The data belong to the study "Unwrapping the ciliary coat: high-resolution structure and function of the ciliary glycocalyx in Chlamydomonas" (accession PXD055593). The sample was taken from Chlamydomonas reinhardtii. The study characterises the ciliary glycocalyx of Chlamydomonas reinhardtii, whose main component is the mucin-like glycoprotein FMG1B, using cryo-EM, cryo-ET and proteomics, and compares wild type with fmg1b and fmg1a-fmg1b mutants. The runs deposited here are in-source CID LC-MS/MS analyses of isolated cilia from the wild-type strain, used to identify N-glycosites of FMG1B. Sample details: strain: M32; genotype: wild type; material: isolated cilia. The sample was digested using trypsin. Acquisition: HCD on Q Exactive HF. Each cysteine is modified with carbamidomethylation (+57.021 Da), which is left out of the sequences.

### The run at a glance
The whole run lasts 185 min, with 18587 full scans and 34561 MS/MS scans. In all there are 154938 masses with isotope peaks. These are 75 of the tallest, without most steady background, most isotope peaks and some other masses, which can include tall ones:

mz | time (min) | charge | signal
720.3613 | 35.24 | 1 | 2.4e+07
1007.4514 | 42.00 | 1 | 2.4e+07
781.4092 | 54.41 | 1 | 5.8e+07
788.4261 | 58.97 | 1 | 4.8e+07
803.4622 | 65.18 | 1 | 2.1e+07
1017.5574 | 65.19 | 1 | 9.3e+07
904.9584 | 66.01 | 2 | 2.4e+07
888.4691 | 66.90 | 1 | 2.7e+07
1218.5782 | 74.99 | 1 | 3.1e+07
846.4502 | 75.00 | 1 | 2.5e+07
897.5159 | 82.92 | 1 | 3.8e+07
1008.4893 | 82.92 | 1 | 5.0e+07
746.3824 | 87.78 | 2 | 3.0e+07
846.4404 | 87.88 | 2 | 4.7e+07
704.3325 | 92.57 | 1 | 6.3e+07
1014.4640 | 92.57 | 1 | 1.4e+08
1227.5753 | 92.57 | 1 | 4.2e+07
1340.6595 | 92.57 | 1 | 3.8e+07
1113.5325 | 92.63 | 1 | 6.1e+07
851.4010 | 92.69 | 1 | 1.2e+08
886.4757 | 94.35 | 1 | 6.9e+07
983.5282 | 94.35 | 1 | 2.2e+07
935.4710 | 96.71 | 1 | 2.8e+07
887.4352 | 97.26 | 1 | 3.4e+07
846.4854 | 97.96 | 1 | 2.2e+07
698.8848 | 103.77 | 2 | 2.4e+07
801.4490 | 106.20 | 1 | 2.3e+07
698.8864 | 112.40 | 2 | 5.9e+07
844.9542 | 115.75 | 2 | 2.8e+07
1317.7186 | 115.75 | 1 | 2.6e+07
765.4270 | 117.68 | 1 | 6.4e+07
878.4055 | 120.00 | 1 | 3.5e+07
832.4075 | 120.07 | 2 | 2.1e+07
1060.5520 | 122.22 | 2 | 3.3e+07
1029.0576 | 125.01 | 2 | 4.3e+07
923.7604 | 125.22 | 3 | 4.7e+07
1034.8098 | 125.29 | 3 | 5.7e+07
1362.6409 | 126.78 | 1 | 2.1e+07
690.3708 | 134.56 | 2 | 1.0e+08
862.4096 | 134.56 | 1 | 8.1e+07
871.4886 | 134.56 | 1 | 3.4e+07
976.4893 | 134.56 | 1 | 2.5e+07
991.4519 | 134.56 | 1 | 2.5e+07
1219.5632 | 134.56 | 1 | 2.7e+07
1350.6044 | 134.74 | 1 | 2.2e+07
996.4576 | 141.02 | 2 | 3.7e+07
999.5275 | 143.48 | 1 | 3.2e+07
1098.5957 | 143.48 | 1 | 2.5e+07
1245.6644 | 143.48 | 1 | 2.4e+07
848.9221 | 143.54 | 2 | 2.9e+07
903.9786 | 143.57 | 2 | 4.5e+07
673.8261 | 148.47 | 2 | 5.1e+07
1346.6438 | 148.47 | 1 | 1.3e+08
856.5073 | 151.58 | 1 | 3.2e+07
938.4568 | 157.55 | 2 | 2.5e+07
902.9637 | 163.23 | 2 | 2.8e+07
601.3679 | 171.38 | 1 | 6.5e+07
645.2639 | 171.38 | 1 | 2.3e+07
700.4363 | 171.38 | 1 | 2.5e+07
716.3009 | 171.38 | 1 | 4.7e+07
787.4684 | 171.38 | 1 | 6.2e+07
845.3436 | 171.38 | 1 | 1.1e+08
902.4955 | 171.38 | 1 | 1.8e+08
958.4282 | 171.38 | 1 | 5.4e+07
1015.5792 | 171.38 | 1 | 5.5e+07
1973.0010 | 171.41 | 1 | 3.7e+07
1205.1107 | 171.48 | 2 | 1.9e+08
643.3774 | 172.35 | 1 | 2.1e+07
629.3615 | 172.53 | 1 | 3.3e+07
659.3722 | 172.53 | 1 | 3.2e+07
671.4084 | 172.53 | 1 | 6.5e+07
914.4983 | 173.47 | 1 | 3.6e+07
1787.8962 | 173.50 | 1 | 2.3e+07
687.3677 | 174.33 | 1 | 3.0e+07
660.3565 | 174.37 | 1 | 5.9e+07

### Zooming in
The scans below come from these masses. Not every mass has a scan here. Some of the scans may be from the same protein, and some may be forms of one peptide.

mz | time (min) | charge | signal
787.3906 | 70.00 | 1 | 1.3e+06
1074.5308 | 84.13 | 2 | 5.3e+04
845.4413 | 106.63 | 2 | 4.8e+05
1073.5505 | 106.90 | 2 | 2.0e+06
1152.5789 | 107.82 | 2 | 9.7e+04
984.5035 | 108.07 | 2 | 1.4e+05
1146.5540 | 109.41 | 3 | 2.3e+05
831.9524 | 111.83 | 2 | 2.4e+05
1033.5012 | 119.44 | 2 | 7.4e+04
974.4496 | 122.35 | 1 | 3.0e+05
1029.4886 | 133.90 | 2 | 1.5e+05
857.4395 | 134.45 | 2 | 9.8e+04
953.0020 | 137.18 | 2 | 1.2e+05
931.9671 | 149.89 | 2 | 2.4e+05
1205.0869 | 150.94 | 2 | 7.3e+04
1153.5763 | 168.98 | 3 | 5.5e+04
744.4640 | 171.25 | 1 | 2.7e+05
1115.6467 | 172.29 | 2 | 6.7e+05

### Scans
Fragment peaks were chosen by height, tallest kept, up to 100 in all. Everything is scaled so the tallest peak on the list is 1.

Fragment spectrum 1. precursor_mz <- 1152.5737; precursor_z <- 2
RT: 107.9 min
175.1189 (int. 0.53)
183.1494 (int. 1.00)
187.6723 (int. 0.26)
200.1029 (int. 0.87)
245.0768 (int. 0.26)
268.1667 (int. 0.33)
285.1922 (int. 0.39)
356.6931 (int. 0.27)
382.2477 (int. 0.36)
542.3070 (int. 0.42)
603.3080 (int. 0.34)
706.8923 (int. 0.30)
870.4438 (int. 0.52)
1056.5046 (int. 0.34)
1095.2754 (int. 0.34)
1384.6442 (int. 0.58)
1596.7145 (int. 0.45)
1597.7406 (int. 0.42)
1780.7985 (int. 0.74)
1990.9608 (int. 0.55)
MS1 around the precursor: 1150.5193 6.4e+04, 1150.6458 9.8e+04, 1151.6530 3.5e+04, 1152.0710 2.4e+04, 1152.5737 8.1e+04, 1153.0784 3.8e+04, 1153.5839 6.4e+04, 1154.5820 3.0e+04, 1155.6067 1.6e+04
Rank 1: AAGIPIPSPDGEAAGEAAGEAPAQR isolated at M+1, 90%
Identified fragments: y1 (175.1189), b3 (200.1029), int. GIP (268.1667), y5 (542.3070), y9 (870.4438), y11 (1056.5046), y15 (1384.6442), y17 (1596.7145), y19 (1780.7985), y21 (1990.9608)

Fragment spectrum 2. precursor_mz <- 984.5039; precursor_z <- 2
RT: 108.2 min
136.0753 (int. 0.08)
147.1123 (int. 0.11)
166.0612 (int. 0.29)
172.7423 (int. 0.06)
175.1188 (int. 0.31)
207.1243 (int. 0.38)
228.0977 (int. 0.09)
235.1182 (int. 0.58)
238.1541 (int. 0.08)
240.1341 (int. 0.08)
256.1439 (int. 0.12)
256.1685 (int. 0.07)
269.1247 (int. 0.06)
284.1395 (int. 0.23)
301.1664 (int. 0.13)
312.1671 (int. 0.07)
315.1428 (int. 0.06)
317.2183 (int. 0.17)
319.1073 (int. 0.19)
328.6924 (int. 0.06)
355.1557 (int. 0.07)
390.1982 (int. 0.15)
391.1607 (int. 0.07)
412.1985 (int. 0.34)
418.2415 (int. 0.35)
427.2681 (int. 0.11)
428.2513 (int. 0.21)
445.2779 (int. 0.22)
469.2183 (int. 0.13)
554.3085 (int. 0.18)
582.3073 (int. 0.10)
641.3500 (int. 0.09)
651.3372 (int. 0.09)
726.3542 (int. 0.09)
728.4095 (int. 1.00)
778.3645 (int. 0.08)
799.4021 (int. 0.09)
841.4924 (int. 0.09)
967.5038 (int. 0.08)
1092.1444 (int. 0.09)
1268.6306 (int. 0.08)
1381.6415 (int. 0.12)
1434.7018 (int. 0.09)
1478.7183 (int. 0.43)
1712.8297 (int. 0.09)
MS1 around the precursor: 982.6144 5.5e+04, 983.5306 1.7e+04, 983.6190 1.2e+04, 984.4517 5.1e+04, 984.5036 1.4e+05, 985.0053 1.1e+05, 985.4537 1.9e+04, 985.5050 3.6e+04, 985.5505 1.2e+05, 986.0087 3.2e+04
Rank 1: GVVPHPGGGAFLTTGSDGSVR, 80%; other, 20%
Identified fragments: y1 (175.1188), b3-H2O (238.1541), b3 (256.1685), y4 (418.2415), y8 (778.3645), y16 (1478.7183), y18 (1712.8297)

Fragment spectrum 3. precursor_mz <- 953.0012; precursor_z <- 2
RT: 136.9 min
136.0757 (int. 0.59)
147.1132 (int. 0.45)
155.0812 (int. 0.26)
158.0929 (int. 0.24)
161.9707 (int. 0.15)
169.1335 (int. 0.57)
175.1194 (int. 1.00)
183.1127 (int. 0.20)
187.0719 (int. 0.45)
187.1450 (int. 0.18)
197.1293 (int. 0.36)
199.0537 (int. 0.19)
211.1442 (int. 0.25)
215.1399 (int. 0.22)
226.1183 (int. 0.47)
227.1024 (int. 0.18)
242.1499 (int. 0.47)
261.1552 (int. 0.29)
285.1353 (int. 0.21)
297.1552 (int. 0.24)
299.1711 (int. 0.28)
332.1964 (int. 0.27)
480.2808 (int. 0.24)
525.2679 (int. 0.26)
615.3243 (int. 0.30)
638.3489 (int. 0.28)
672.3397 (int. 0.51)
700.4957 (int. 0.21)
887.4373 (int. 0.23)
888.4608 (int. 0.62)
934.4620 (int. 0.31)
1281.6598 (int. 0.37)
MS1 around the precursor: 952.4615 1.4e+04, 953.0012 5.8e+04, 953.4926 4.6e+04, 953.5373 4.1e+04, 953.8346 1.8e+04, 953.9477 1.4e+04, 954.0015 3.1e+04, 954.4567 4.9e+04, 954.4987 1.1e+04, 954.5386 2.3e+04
Rank 1: EGLQPVPGAAEALGPWANK, 99%
Identified fragments: y1 (147.1132), b2 (187.0719), int. PGA (226.1183), int. ALG (242.1499), y2 (261.1552), int. PGAA (297.1552), int. GLQ (299.1711), y3 (332.1964), b5 (525.2679), y5 (615.3243), y6 (672.3397), y13 (1281.6598)

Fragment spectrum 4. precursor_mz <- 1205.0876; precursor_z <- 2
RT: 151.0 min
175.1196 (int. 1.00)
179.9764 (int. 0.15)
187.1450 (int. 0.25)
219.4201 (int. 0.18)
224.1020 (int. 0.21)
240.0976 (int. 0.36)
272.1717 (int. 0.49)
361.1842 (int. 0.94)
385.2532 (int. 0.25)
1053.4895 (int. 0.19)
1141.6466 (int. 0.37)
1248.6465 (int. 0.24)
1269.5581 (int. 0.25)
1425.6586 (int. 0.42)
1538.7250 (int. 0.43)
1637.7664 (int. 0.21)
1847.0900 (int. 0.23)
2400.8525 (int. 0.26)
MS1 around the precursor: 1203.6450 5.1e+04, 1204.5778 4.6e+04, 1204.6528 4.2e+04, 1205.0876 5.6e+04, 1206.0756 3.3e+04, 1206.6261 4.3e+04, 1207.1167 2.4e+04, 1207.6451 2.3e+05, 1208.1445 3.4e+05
Rank 1: QQSSGPSVVLGVTCLAFSNDGER isolated at M+1, 90%
Identified fragments: y1 (175.1196), b2-NH3 (240.0976), y3 (361.1842), y11 (1269.5581), y13 (1425.6586), y14 (1538.7250)

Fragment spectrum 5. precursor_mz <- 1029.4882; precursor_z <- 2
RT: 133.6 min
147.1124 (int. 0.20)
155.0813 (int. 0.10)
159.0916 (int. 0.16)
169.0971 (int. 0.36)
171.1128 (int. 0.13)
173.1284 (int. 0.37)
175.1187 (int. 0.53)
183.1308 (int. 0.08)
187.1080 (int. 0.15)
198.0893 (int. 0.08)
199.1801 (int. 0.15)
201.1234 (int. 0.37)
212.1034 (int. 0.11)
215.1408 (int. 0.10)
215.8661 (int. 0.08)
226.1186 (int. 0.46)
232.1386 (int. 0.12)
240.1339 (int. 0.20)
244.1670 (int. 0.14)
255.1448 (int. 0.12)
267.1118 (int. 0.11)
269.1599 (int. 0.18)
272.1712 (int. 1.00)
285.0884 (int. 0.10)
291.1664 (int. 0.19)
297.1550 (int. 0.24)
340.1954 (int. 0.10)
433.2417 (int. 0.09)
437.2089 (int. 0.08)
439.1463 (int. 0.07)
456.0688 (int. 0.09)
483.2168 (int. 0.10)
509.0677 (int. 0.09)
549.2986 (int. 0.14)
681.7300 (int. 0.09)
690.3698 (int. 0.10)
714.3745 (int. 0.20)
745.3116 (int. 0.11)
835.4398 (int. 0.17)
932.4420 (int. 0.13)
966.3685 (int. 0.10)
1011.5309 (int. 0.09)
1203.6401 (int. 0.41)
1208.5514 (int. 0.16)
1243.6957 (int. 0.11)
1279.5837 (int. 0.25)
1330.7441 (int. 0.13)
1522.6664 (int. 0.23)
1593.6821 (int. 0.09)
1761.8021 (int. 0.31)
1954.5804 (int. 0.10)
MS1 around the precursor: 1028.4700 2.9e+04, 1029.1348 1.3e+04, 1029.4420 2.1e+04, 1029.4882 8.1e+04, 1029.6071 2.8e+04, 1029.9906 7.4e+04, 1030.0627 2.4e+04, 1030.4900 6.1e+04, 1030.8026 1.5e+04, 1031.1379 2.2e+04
Rank 1: AGPAPAAGADAFEMSPWGAAGR, 90%
Identified fragments: imm W (159.0916), y1 (175.1187), b3 (226.1186), y2 (232.1386), int. APA (240.1339), a4 (269.1599), b4 (297.1550), int. PAAGAD (483.2168), y7 (714.3745), y9 (932.4420), y11 (1208.5514), y12 (1279.5837), y15 (1522.6664), y18 (1761.8021)

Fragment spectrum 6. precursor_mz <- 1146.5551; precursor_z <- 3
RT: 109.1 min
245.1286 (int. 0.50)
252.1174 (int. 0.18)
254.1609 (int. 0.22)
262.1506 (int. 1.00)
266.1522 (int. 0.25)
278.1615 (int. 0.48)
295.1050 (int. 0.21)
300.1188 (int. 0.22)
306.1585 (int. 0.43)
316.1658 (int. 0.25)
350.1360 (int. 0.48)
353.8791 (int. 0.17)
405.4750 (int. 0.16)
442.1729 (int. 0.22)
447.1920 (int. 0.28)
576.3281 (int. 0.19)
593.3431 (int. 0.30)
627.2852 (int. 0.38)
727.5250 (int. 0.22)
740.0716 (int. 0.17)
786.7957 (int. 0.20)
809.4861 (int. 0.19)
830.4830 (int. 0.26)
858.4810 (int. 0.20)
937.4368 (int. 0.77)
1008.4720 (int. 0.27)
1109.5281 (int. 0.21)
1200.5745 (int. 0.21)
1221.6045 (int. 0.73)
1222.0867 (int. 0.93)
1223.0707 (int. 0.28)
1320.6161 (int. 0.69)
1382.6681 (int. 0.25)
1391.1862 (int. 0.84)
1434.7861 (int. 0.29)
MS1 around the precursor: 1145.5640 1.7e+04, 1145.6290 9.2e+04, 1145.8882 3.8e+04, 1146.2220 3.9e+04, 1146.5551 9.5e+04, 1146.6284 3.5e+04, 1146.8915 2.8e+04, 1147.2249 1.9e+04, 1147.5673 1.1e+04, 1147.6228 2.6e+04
Rank 1: SDFPAHPIEPRPPAPGGQYTPNTAPFAGSSESR isolated at M+2, 90%
Identified fragments: y2-NH3 (245.1286), int. PR (254.1609), y2 (262.1506), int. PPA (266.1522), int. PAH (306.1585), int. FPA (316.1658), b3 (350.1360), b4 (447.1920), int. PIEPR (593.3431), y9 (937.4368), y10 (1008.4720), y11 (1109.5281), y24^2 (1221.6045), y13 (1320.6161), y27-NH3^2 (1382.6681), y27^2 (1391.1862)

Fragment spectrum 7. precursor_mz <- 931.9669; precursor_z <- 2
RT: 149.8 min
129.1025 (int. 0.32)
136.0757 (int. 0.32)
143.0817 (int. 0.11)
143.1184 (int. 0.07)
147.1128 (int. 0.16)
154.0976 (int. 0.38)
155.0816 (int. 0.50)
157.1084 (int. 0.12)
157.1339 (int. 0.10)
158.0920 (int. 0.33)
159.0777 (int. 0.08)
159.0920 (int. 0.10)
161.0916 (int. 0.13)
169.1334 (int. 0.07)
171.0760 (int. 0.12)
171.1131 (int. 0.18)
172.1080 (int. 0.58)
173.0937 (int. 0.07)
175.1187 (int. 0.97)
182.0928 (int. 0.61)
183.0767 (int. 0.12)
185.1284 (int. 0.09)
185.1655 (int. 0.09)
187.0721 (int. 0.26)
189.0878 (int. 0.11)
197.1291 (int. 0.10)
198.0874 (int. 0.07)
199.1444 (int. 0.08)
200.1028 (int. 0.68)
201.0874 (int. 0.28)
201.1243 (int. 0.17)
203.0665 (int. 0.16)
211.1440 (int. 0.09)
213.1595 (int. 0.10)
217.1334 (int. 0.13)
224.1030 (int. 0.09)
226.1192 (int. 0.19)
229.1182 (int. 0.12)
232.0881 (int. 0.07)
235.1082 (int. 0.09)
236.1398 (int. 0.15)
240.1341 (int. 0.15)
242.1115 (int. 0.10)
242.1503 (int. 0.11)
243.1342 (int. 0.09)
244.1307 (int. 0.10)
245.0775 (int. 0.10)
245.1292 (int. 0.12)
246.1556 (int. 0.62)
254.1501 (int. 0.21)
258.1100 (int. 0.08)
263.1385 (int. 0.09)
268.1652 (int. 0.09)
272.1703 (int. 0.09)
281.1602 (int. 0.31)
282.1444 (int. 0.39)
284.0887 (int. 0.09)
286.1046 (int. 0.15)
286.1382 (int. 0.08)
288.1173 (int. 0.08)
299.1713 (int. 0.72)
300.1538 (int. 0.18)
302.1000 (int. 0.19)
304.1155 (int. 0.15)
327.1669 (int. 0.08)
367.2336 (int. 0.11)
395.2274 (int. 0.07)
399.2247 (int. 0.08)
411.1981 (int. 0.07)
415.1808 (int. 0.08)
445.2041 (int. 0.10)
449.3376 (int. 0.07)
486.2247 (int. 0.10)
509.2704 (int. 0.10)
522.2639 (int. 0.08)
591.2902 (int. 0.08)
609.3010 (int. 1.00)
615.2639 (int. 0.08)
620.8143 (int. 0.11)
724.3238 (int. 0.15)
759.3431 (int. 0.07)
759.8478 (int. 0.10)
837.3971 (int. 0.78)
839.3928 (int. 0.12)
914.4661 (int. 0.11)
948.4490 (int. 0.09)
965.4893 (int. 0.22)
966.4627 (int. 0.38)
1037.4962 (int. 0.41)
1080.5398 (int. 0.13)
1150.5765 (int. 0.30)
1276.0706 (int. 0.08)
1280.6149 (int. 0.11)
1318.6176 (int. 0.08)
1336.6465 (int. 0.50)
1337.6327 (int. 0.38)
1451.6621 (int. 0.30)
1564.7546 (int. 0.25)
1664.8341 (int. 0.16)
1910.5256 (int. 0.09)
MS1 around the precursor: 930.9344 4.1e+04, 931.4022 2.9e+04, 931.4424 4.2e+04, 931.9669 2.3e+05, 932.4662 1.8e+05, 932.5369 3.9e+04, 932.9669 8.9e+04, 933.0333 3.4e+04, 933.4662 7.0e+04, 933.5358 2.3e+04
Rank 1: QAVLDGELAELDSFEAR, 99%
Identified fragments: int. AV-CO (143.1184), y1-H2O (157.1084), int. LA-CO (157.1339), y1-NH3 (158.0920), int. GE-CO (159.0777), int. AV (171.1131), a2 (172.1080), int. AE-CO (173.0937), y1 (175.1187), b2-H2O (182.0928), b2-NH3 (183.0767), int. LA (185.1284), int. VL-CO (185.1655), int. GE (187.0721), b2 (200.1028), int. AE (201.0874), int. LD-CO (201.1243), int. DS (203.0665), int. VL (213.1595), int. LD (229.1182), int. SF (235.1082), int. EL (243.1342), y2 (246.1556), b3-H2O (281.1602), b3-NH3 (282.1444), int. DGE-H2O (284.0887), int. LDG (286.1382), b3 (299.1713), int. GEL (300.1538), int. DGE (302.1000), b4-NH3 (395.2274), int. AVLD (399.2247), int. LDGE (415.1808), b5-H2O (509.2704), y4 (522.2639), y5-H2O (591.2902), y5 (609.3010), y6 (724.3238), y7 (837.3971), y8-H2O (948.4490), y8 (966.4627), y9 (1037.4962), y10 (1150.5765), y12-H2O (1318.6176), y12 (1336.6465), y13 (1451.6621), y14 (1564.7546)

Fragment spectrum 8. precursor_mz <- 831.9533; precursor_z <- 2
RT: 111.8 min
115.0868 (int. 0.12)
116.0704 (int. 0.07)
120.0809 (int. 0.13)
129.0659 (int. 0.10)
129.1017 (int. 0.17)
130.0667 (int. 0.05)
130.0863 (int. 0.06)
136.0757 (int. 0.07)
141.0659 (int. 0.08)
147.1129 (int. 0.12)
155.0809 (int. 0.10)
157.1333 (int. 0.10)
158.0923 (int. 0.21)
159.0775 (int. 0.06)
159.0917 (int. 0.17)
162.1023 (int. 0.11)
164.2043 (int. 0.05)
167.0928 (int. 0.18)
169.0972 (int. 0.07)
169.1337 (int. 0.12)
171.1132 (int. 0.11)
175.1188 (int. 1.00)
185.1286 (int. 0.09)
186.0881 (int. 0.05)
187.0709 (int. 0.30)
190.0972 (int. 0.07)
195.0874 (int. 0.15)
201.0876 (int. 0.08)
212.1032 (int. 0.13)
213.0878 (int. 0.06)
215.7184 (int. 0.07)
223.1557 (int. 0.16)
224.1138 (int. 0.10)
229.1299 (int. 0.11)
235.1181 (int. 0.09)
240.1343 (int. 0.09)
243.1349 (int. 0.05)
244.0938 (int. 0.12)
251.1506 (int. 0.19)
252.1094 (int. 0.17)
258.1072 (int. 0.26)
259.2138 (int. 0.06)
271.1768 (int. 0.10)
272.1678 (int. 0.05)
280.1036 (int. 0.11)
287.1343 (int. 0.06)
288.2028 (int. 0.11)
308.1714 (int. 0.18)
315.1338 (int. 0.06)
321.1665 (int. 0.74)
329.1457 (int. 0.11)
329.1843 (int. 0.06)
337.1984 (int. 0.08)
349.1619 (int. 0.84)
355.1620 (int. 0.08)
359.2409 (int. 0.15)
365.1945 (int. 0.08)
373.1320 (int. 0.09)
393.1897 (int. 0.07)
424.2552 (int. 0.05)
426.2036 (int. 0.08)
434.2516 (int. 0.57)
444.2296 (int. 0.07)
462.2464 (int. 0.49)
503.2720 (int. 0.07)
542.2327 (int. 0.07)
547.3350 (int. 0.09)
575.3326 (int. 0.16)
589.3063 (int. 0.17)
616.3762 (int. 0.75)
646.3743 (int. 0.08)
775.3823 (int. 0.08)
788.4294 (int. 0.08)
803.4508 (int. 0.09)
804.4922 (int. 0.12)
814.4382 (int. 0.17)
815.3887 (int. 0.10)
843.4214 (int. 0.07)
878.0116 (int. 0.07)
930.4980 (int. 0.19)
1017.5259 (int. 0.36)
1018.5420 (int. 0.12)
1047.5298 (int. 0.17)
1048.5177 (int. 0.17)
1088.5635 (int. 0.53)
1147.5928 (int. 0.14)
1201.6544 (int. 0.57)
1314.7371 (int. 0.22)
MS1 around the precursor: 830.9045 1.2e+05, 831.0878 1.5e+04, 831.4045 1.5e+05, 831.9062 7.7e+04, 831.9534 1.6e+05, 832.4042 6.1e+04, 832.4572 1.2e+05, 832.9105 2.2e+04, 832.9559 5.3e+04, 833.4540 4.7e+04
Rank 1: PGGHLLASGAADGTVALR, 99%
Identified fragments: int. GA (129.0659), int. AS-H2O (141.0659), b2 (155.0809), int. LA-CO (157.1333), y1-NH3 (158.0923), int. AS (159.0775), int. GH-CO (167.0928), int. VA (171.1132), y1 (175.1188), int. LA (185.1286), int. AD (187.0709), int. GH (195.0874), b3 (212.1032), int. HL-CO (223.1557), int. ADG (244.0938), int. HL (251.1506), int. GGH (252.1094), int. AAD (258.1072), y2-NH3 (271.1768), int. ASGA (287.1343), y2 (288.2028), int. GHL (308.1714), a4 (321.1665), int. LASG (329.1843), b4 (349.1619), y3 (359.2409), int. GGHL (365.1945), a5 (434.2516), b5-H2O (444.2296), b5 (462.2464), a6 (547.3350), b6 (575.3326), y6 (616.3762), b7 (646.3743), y10 (930.4980), y11 (1017.5259), b12 (1047.5298), y12 (1088.5635), y13 (1201.6544), y14 (1314.7371)

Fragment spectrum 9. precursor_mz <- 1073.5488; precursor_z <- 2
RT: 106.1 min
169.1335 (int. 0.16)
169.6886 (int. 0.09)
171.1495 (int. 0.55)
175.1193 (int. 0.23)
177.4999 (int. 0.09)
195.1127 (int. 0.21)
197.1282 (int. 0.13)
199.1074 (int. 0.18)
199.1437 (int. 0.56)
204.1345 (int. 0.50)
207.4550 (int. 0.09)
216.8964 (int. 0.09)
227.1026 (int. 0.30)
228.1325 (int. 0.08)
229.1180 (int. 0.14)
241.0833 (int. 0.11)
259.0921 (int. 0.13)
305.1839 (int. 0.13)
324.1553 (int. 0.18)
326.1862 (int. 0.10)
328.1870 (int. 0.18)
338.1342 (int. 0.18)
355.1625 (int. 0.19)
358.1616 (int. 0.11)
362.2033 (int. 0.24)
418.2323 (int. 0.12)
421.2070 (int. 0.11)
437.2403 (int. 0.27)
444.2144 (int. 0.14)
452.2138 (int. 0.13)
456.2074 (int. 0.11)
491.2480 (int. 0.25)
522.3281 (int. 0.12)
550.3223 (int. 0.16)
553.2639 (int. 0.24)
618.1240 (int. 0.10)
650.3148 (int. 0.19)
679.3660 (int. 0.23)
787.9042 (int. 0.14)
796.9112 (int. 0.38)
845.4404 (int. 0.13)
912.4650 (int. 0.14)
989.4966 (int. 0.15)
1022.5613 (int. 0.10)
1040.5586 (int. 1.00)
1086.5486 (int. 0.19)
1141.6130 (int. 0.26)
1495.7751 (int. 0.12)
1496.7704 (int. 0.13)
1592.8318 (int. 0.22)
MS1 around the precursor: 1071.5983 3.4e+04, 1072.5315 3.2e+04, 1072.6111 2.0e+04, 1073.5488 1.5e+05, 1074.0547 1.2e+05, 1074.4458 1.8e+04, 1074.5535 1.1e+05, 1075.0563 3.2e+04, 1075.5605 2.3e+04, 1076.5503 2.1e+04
Rank 1: VVEEPPPEQTPPLELEGTGK, 99%
Identified fragments: a2 (171.1495), int. PP (195.1127), int. TP (199.1074), b2 (199.1437), y2 (204.1345), int. EP (227.1026), int. VE (229.1180), int. EE-H2O (241.0833), int. EE (259.0921), y3 (305.1839), int. EPP (324.1553), b3 (328.1870), int. PEQ (355.1625), int. VEE (358.1616), y4 (362.2033), int. EPPP (421.2070), int. PPLE (437.2403), int. PPEQ (452.2138), int. PEQT (456.2074), y5 (491.2480), int. PPLEL (550.3223), int. PPEQT (553.2639), int. PPPEQT (650.3148), int. PPLELE (679.3660), y15-H2O^2 (787.9042), y15^2 (796.9112), y16^2 (845.4404), y10-H2O (1022.5613), y10 (1040.5586), y11 (1141.6130), y14 (1495.7751), y14 13C (1496.7704), y15 (1592.8318)

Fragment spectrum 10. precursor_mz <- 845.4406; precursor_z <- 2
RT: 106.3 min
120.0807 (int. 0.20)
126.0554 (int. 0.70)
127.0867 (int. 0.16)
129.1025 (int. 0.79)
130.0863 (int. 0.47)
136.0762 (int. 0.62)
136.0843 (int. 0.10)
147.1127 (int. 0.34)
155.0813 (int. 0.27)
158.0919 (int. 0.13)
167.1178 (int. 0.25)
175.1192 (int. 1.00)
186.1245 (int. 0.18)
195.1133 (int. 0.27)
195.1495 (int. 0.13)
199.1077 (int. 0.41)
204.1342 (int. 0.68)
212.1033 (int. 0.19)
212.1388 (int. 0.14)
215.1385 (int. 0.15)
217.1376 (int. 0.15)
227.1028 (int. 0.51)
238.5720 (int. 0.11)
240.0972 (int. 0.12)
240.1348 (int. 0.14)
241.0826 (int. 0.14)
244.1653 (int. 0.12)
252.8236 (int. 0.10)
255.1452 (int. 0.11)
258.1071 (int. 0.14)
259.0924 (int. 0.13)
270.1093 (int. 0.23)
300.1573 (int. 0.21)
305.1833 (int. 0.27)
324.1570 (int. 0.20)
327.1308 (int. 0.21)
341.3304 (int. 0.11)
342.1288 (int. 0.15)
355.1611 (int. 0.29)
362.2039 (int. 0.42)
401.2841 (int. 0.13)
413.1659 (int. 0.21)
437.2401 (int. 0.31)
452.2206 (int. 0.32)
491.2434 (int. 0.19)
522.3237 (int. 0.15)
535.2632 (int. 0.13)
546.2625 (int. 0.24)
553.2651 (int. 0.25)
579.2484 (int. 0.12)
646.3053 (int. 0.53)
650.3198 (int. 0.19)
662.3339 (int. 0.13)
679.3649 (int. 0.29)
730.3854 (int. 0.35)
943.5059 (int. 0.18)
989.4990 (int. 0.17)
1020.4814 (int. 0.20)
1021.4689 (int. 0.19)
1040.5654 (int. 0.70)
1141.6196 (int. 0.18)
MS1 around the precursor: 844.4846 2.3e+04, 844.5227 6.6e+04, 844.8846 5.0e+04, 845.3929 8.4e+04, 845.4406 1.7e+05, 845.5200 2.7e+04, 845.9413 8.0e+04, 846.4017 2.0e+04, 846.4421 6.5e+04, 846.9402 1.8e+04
Against scan 9, the neutral mass is about 456.22 Da lighter. Shared peaks include that scan's y2, y3, y4, y5, y10 and y11.
Rank 1: PPPEQTPPLELEGTGK, 99%
Identified fragments: y1-H2O (129.1025), y1-NH3 (130.0863), y1 (147.1127), a2 (167.1178), y2-H2O (186.1245), b2 (195.1133), y2 (204.1342), int. LEG (300.1573), y3 (305.1833), int. PPE (324.1570), int. PEQ (355.1611), y4 (362.2039), int. PPLE (437.2401), y5 (491.2434), int. PPEQT (553.2651), b6 (650.3198), int. PPLELE (679.3649), y9 (943.5059), y10 (1040.5654), y11 (1141.6196)

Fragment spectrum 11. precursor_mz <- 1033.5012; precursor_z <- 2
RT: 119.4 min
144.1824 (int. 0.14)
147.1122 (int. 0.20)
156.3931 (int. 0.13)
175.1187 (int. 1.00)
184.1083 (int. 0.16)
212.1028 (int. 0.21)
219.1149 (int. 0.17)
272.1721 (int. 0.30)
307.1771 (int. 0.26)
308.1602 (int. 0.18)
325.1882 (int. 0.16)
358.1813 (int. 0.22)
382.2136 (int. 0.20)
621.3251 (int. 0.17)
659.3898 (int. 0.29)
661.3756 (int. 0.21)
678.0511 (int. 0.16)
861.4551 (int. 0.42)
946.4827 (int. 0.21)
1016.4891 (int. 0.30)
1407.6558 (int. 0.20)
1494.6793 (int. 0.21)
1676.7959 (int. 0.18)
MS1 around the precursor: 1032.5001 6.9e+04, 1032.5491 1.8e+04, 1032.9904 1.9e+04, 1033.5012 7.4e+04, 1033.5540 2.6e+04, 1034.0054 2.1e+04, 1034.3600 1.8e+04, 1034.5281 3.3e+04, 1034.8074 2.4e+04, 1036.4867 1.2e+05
Rank 1: NPIM(ox)VSAGGFESGPGFAAPSR isolated at M+1, 90%
Identified fragments: y1 (175.1187), a2 (184.1083), b2 (212.1028), b3-H2O (307.1771), b3-NH3 (308.1602), b3 (325.1882), int. PIM(ox) (358.1813), y10 (946.4827), y15 (1407.6558), y16 (1494.6793), y18-CH4SO (1676.7959)

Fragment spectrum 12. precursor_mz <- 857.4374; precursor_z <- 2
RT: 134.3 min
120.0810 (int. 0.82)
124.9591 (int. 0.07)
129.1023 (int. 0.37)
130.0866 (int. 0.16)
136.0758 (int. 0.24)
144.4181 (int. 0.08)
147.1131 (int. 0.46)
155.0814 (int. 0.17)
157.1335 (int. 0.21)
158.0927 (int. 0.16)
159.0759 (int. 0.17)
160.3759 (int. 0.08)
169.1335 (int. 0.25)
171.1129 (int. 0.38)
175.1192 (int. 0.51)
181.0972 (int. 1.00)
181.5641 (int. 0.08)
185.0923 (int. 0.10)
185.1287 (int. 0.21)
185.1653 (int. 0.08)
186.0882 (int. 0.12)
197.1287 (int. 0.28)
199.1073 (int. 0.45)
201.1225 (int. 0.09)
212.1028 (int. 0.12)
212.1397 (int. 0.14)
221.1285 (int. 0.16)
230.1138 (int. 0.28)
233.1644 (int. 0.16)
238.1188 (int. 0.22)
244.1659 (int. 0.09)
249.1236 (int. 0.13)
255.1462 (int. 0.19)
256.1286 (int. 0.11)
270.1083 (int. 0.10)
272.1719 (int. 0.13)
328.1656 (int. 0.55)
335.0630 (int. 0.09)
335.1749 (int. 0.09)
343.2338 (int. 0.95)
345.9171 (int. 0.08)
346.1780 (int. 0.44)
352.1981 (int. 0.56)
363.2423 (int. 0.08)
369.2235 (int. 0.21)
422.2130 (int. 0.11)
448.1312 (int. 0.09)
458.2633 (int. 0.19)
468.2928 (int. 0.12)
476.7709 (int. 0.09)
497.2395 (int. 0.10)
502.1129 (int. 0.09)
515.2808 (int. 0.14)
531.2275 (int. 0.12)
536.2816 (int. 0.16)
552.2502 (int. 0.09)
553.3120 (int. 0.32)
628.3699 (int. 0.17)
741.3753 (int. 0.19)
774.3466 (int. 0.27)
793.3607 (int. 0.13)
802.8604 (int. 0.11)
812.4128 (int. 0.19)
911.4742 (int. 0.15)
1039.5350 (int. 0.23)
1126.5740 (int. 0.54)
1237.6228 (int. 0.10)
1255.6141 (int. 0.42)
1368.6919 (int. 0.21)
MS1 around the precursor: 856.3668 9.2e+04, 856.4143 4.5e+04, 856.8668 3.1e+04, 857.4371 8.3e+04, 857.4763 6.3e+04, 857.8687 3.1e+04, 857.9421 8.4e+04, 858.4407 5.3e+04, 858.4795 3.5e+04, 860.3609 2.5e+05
Rank 1: PTFIESGAVAGMPSPPR, 99%
Identified fragments: imm F (120.0810), y1-NH3 (158.0927), a2 (171.1129), y1 (175.1192), b2-H2O (181.0972), int. PS (185.0923), b2 (199.1073), int. TF-CO (221.1285), int. TF (249.1236), y2-NH3 (255.1462), y2 (272.1719), b3-H2O (328.1656), b3 (346.1780), y3-NH3 (352.1981), y3 (369.2235), y5-NH3 (536.2816), y5 (553.3120), y7 (741.3753), y8 (812.4128), y9 (911.4742), y11 (1039.5350), y12 (1126.5740), y13-H2O (1237.6228), y13 (1255.6141), y14 (1368.6919)

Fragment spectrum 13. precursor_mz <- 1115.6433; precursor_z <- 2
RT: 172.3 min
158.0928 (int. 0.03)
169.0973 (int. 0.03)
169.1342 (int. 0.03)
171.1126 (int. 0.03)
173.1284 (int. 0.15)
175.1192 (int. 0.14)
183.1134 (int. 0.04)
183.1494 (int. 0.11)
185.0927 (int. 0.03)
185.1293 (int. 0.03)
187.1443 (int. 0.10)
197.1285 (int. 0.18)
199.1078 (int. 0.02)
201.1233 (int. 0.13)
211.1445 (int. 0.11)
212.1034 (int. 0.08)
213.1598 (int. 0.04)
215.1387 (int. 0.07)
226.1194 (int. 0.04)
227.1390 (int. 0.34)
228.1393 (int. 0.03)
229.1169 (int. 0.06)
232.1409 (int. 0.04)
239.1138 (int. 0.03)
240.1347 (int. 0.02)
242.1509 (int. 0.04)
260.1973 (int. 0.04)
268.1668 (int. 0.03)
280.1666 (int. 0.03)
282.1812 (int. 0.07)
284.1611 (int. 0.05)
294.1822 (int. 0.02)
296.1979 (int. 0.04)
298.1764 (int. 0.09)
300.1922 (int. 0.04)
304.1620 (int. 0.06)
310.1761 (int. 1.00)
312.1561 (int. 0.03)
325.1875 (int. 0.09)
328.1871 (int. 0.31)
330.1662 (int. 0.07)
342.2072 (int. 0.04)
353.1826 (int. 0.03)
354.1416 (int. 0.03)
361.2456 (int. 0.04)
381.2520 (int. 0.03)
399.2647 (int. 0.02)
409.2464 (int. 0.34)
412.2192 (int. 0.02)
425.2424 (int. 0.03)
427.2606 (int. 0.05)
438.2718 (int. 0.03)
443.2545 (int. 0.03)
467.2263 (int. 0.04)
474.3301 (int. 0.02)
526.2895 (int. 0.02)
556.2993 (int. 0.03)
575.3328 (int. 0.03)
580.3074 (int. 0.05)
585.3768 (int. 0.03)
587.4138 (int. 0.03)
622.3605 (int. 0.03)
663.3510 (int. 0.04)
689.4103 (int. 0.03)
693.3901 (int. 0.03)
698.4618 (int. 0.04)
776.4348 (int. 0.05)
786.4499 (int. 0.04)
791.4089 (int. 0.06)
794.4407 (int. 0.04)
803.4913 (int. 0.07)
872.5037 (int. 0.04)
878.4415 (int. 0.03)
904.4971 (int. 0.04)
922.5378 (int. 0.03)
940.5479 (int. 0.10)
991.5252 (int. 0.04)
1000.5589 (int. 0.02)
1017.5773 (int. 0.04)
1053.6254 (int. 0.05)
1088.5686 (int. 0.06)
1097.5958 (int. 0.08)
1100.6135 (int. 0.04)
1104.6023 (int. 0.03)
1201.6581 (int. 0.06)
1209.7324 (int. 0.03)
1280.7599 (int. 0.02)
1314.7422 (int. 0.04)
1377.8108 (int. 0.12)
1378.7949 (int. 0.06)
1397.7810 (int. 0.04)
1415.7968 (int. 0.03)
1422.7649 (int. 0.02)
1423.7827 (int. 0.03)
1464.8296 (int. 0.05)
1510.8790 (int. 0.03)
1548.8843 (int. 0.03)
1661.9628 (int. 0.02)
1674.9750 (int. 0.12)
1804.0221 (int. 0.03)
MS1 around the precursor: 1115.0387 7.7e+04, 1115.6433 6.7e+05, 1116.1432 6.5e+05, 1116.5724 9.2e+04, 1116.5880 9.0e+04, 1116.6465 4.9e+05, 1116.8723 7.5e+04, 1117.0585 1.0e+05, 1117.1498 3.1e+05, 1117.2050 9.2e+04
Rank 1: (ac)-ALTVEPLSPNLLHTDLLTIK, 99%
Identified fragments: int. TV-CO (173.1284), int. TV-H2O (183.1134), int. PL-CO (183.1494), int. SP (185.0927), int. LT-CO (187.1443), int. LT-H2O (197.1285), int. TV (201.1233), int. PL (211.1445), int. PN (212.1034), int. LT (215.1387), b2 (227.1390), int. VE (229.1169), int. HT (239.1138), y2 (260.1973), int. PLS-H2O (280.1666), int. PLS (298.1764), a3 (300.1922), b3-H2O (310.1761), int. TVE-H2O (312.1561), int. PNL (325.1875), b3 (328.1871), int. TVE (330.1662), int. HTD (354.1416), y3 (361.2456), b4-H2O (409.2464), int. LSPN (412.2192), b4 (427.2606), int. PNLL (438.2718), int. LTVE (443.2545), int. LHTD (467.2263), y4 (474.3301), b5 (556.2993), int. PNLLH (575.3328), y5 (587.4138), int. PLSPNL (622.3605), y12^2 (689.4103), y7 (803.4913), y8-H2O (922.5378), y8 (940.5479), y9 (1053.6254), y11 (1280.7599), y12 (1377.8108), y15 (1674.9750), y16 (1804.0221)

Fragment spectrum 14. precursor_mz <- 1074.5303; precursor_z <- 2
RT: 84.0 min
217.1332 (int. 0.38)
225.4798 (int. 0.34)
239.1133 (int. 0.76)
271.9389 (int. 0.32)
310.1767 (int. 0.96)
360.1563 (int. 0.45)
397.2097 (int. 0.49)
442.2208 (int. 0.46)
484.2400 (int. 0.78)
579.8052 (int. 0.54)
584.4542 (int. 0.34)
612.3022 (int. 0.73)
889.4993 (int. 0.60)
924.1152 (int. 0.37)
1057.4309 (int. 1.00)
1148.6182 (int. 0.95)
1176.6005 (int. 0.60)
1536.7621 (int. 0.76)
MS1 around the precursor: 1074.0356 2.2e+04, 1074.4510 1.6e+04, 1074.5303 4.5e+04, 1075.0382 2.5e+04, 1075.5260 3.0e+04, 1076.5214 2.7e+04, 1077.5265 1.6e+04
Rank 1: HTGRPTGPLSTAPFDGASSYK isolated at M+1, 90%
Identified fragments: b2 (239.1133), y2 (310.1767), int. PFD (360.1563), y3 (397.2097), y4 (484.2400), b12-H2O^2 (579.8052), y6 (612.3022), a12 (1148.6182), b12 (1176.6005)

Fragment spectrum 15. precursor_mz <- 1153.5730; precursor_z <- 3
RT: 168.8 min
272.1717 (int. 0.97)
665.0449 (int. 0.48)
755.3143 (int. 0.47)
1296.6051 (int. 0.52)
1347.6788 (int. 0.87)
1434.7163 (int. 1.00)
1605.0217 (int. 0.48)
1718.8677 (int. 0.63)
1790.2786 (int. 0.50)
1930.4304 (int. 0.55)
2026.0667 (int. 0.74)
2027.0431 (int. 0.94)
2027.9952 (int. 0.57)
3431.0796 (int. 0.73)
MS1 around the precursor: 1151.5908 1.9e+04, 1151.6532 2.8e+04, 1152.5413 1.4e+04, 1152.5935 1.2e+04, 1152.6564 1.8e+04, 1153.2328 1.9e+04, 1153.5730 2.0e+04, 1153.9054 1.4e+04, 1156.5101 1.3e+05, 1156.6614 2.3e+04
Rank 1: VNGCAAGAVGGPYAWPPLFHSPGVQSELAEVYR isolated at M+2, 40%; VN(deam)GCAAGAVGGPYAWPPLFHSPGVQSELAEVYR isolated at M+1, 20%; other, 40%
Identified fragments (first sequence): y12 (1347.6788), y13 (1434.7163), y15 (1718.8677), y18 (2026.0667)

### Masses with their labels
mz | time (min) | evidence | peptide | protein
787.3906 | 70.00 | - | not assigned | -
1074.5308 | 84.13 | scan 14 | HTGRPTGPLSTAPFDGASSYK isolated at M+1 | Uncharacterized protein (A0A2K3CXE3)
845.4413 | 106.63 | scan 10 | PPPEQTPPLELEGTGK | Central apparatus associated protein C1a-18 (Q45QX6)
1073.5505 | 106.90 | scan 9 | VVEEPPPEQTPPLELEGTGK | Central apparatus associated protein C1a-18 (Q45QX6)
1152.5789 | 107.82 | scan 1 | AAGIPIPSPDGEAAGEAAGEAPAQR isolated at M+1 | Uncharacterized protein (A0A2K3DEL0)
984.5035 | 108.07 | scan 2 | GVVPHPGGGAFLTTGSDGSVR (uncertain) | CFAP43, if the peptide is right
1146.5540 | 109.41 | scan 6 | SDFPAHPIEPRPPAPGGQYTPNTAPFAGSSESR isolated at M+2 | Uncharacterized protein (A0A2K3CXE3)
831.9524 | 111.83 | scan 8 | PGGHLLASGAADGTVALR | CFAP43
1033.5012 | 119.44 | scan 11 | NPIM(ox)VSAGGFESGPGFAAPSR isolated at M+1 | Uncharacterized protein (A0A2K3DEL0)
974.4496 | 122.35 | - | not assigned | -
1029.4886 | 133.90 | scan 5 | AGPAPAAGADAFEMSPWGAAGR | Uncharacterized protein (A0A2K3DEL0)
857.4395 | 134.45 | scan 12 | PTFIESGAVAGMPSPPR | CFAP43
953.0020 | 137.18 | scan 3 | EGLQPVPGAAEALGPWANK | Uncharacterized protein (A0A2K3DEL0)
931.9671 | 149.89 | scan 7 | QAVLDGELAELDSFEAR | Uncharacterized protein (A8JCZ9)
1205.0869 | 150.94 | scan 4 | QQSSGPSVVLGVTCLAFSNDGER isolated at M+1 | CFAP43
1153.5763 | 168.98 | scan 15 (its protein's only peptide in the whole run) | VNGCAAGAVGGPYAWPPLFHSPGVQSELAEVYR isolated at M+2 (only a guess) | Uncharacterized protein (A0A2K3DUG8), if the peptide is right (rests on one peptide)
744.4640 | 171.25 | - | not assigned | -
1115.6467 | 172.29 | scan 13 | (ac)-ALTVEPLSPNLLHTDLLTIK | Uncharacterized protein (A8JCZ9)

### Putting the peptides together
- Scans 1, 3, 5 and 11: 4 peptides of Uncharacterized protein (CHLRE_09g395769v5, A0A2K3DEL0). These scans cover residues 870-891, 2238-2262, 2428-2448 and 2954-2972 of its 3304 residues.
- Scans 4, 8 and 12: 3 peptides of Cilia- and flagella-associated protein 43 (CFAP43, A8JAF2). These scans cover residues 116-138, 709-726 and 1681-1697 of its 1719 residues. Scan 2 may belong here too.
- Scans 6 and 14: 2 peptides of Uncharacterized protein (CHLRE_14g613550v5, A0A2K3CXE3). These scans cover residues 119-139 and 206-238 of its 288 residues.
- Scans 7 and 13: 2 peptides of Uncharacterized protein (CHLRE_01g009800v5, A8JCZ9). These scans cover residues 2-21 and 402-418 of its 447 residues.
- Scans 9 and 10: 2 peptides of Central apparatus associated protein C1a-18 (CHLRE_17g729850v5, Q45QX6). These scans cover residues 5-24 of its 173 residues.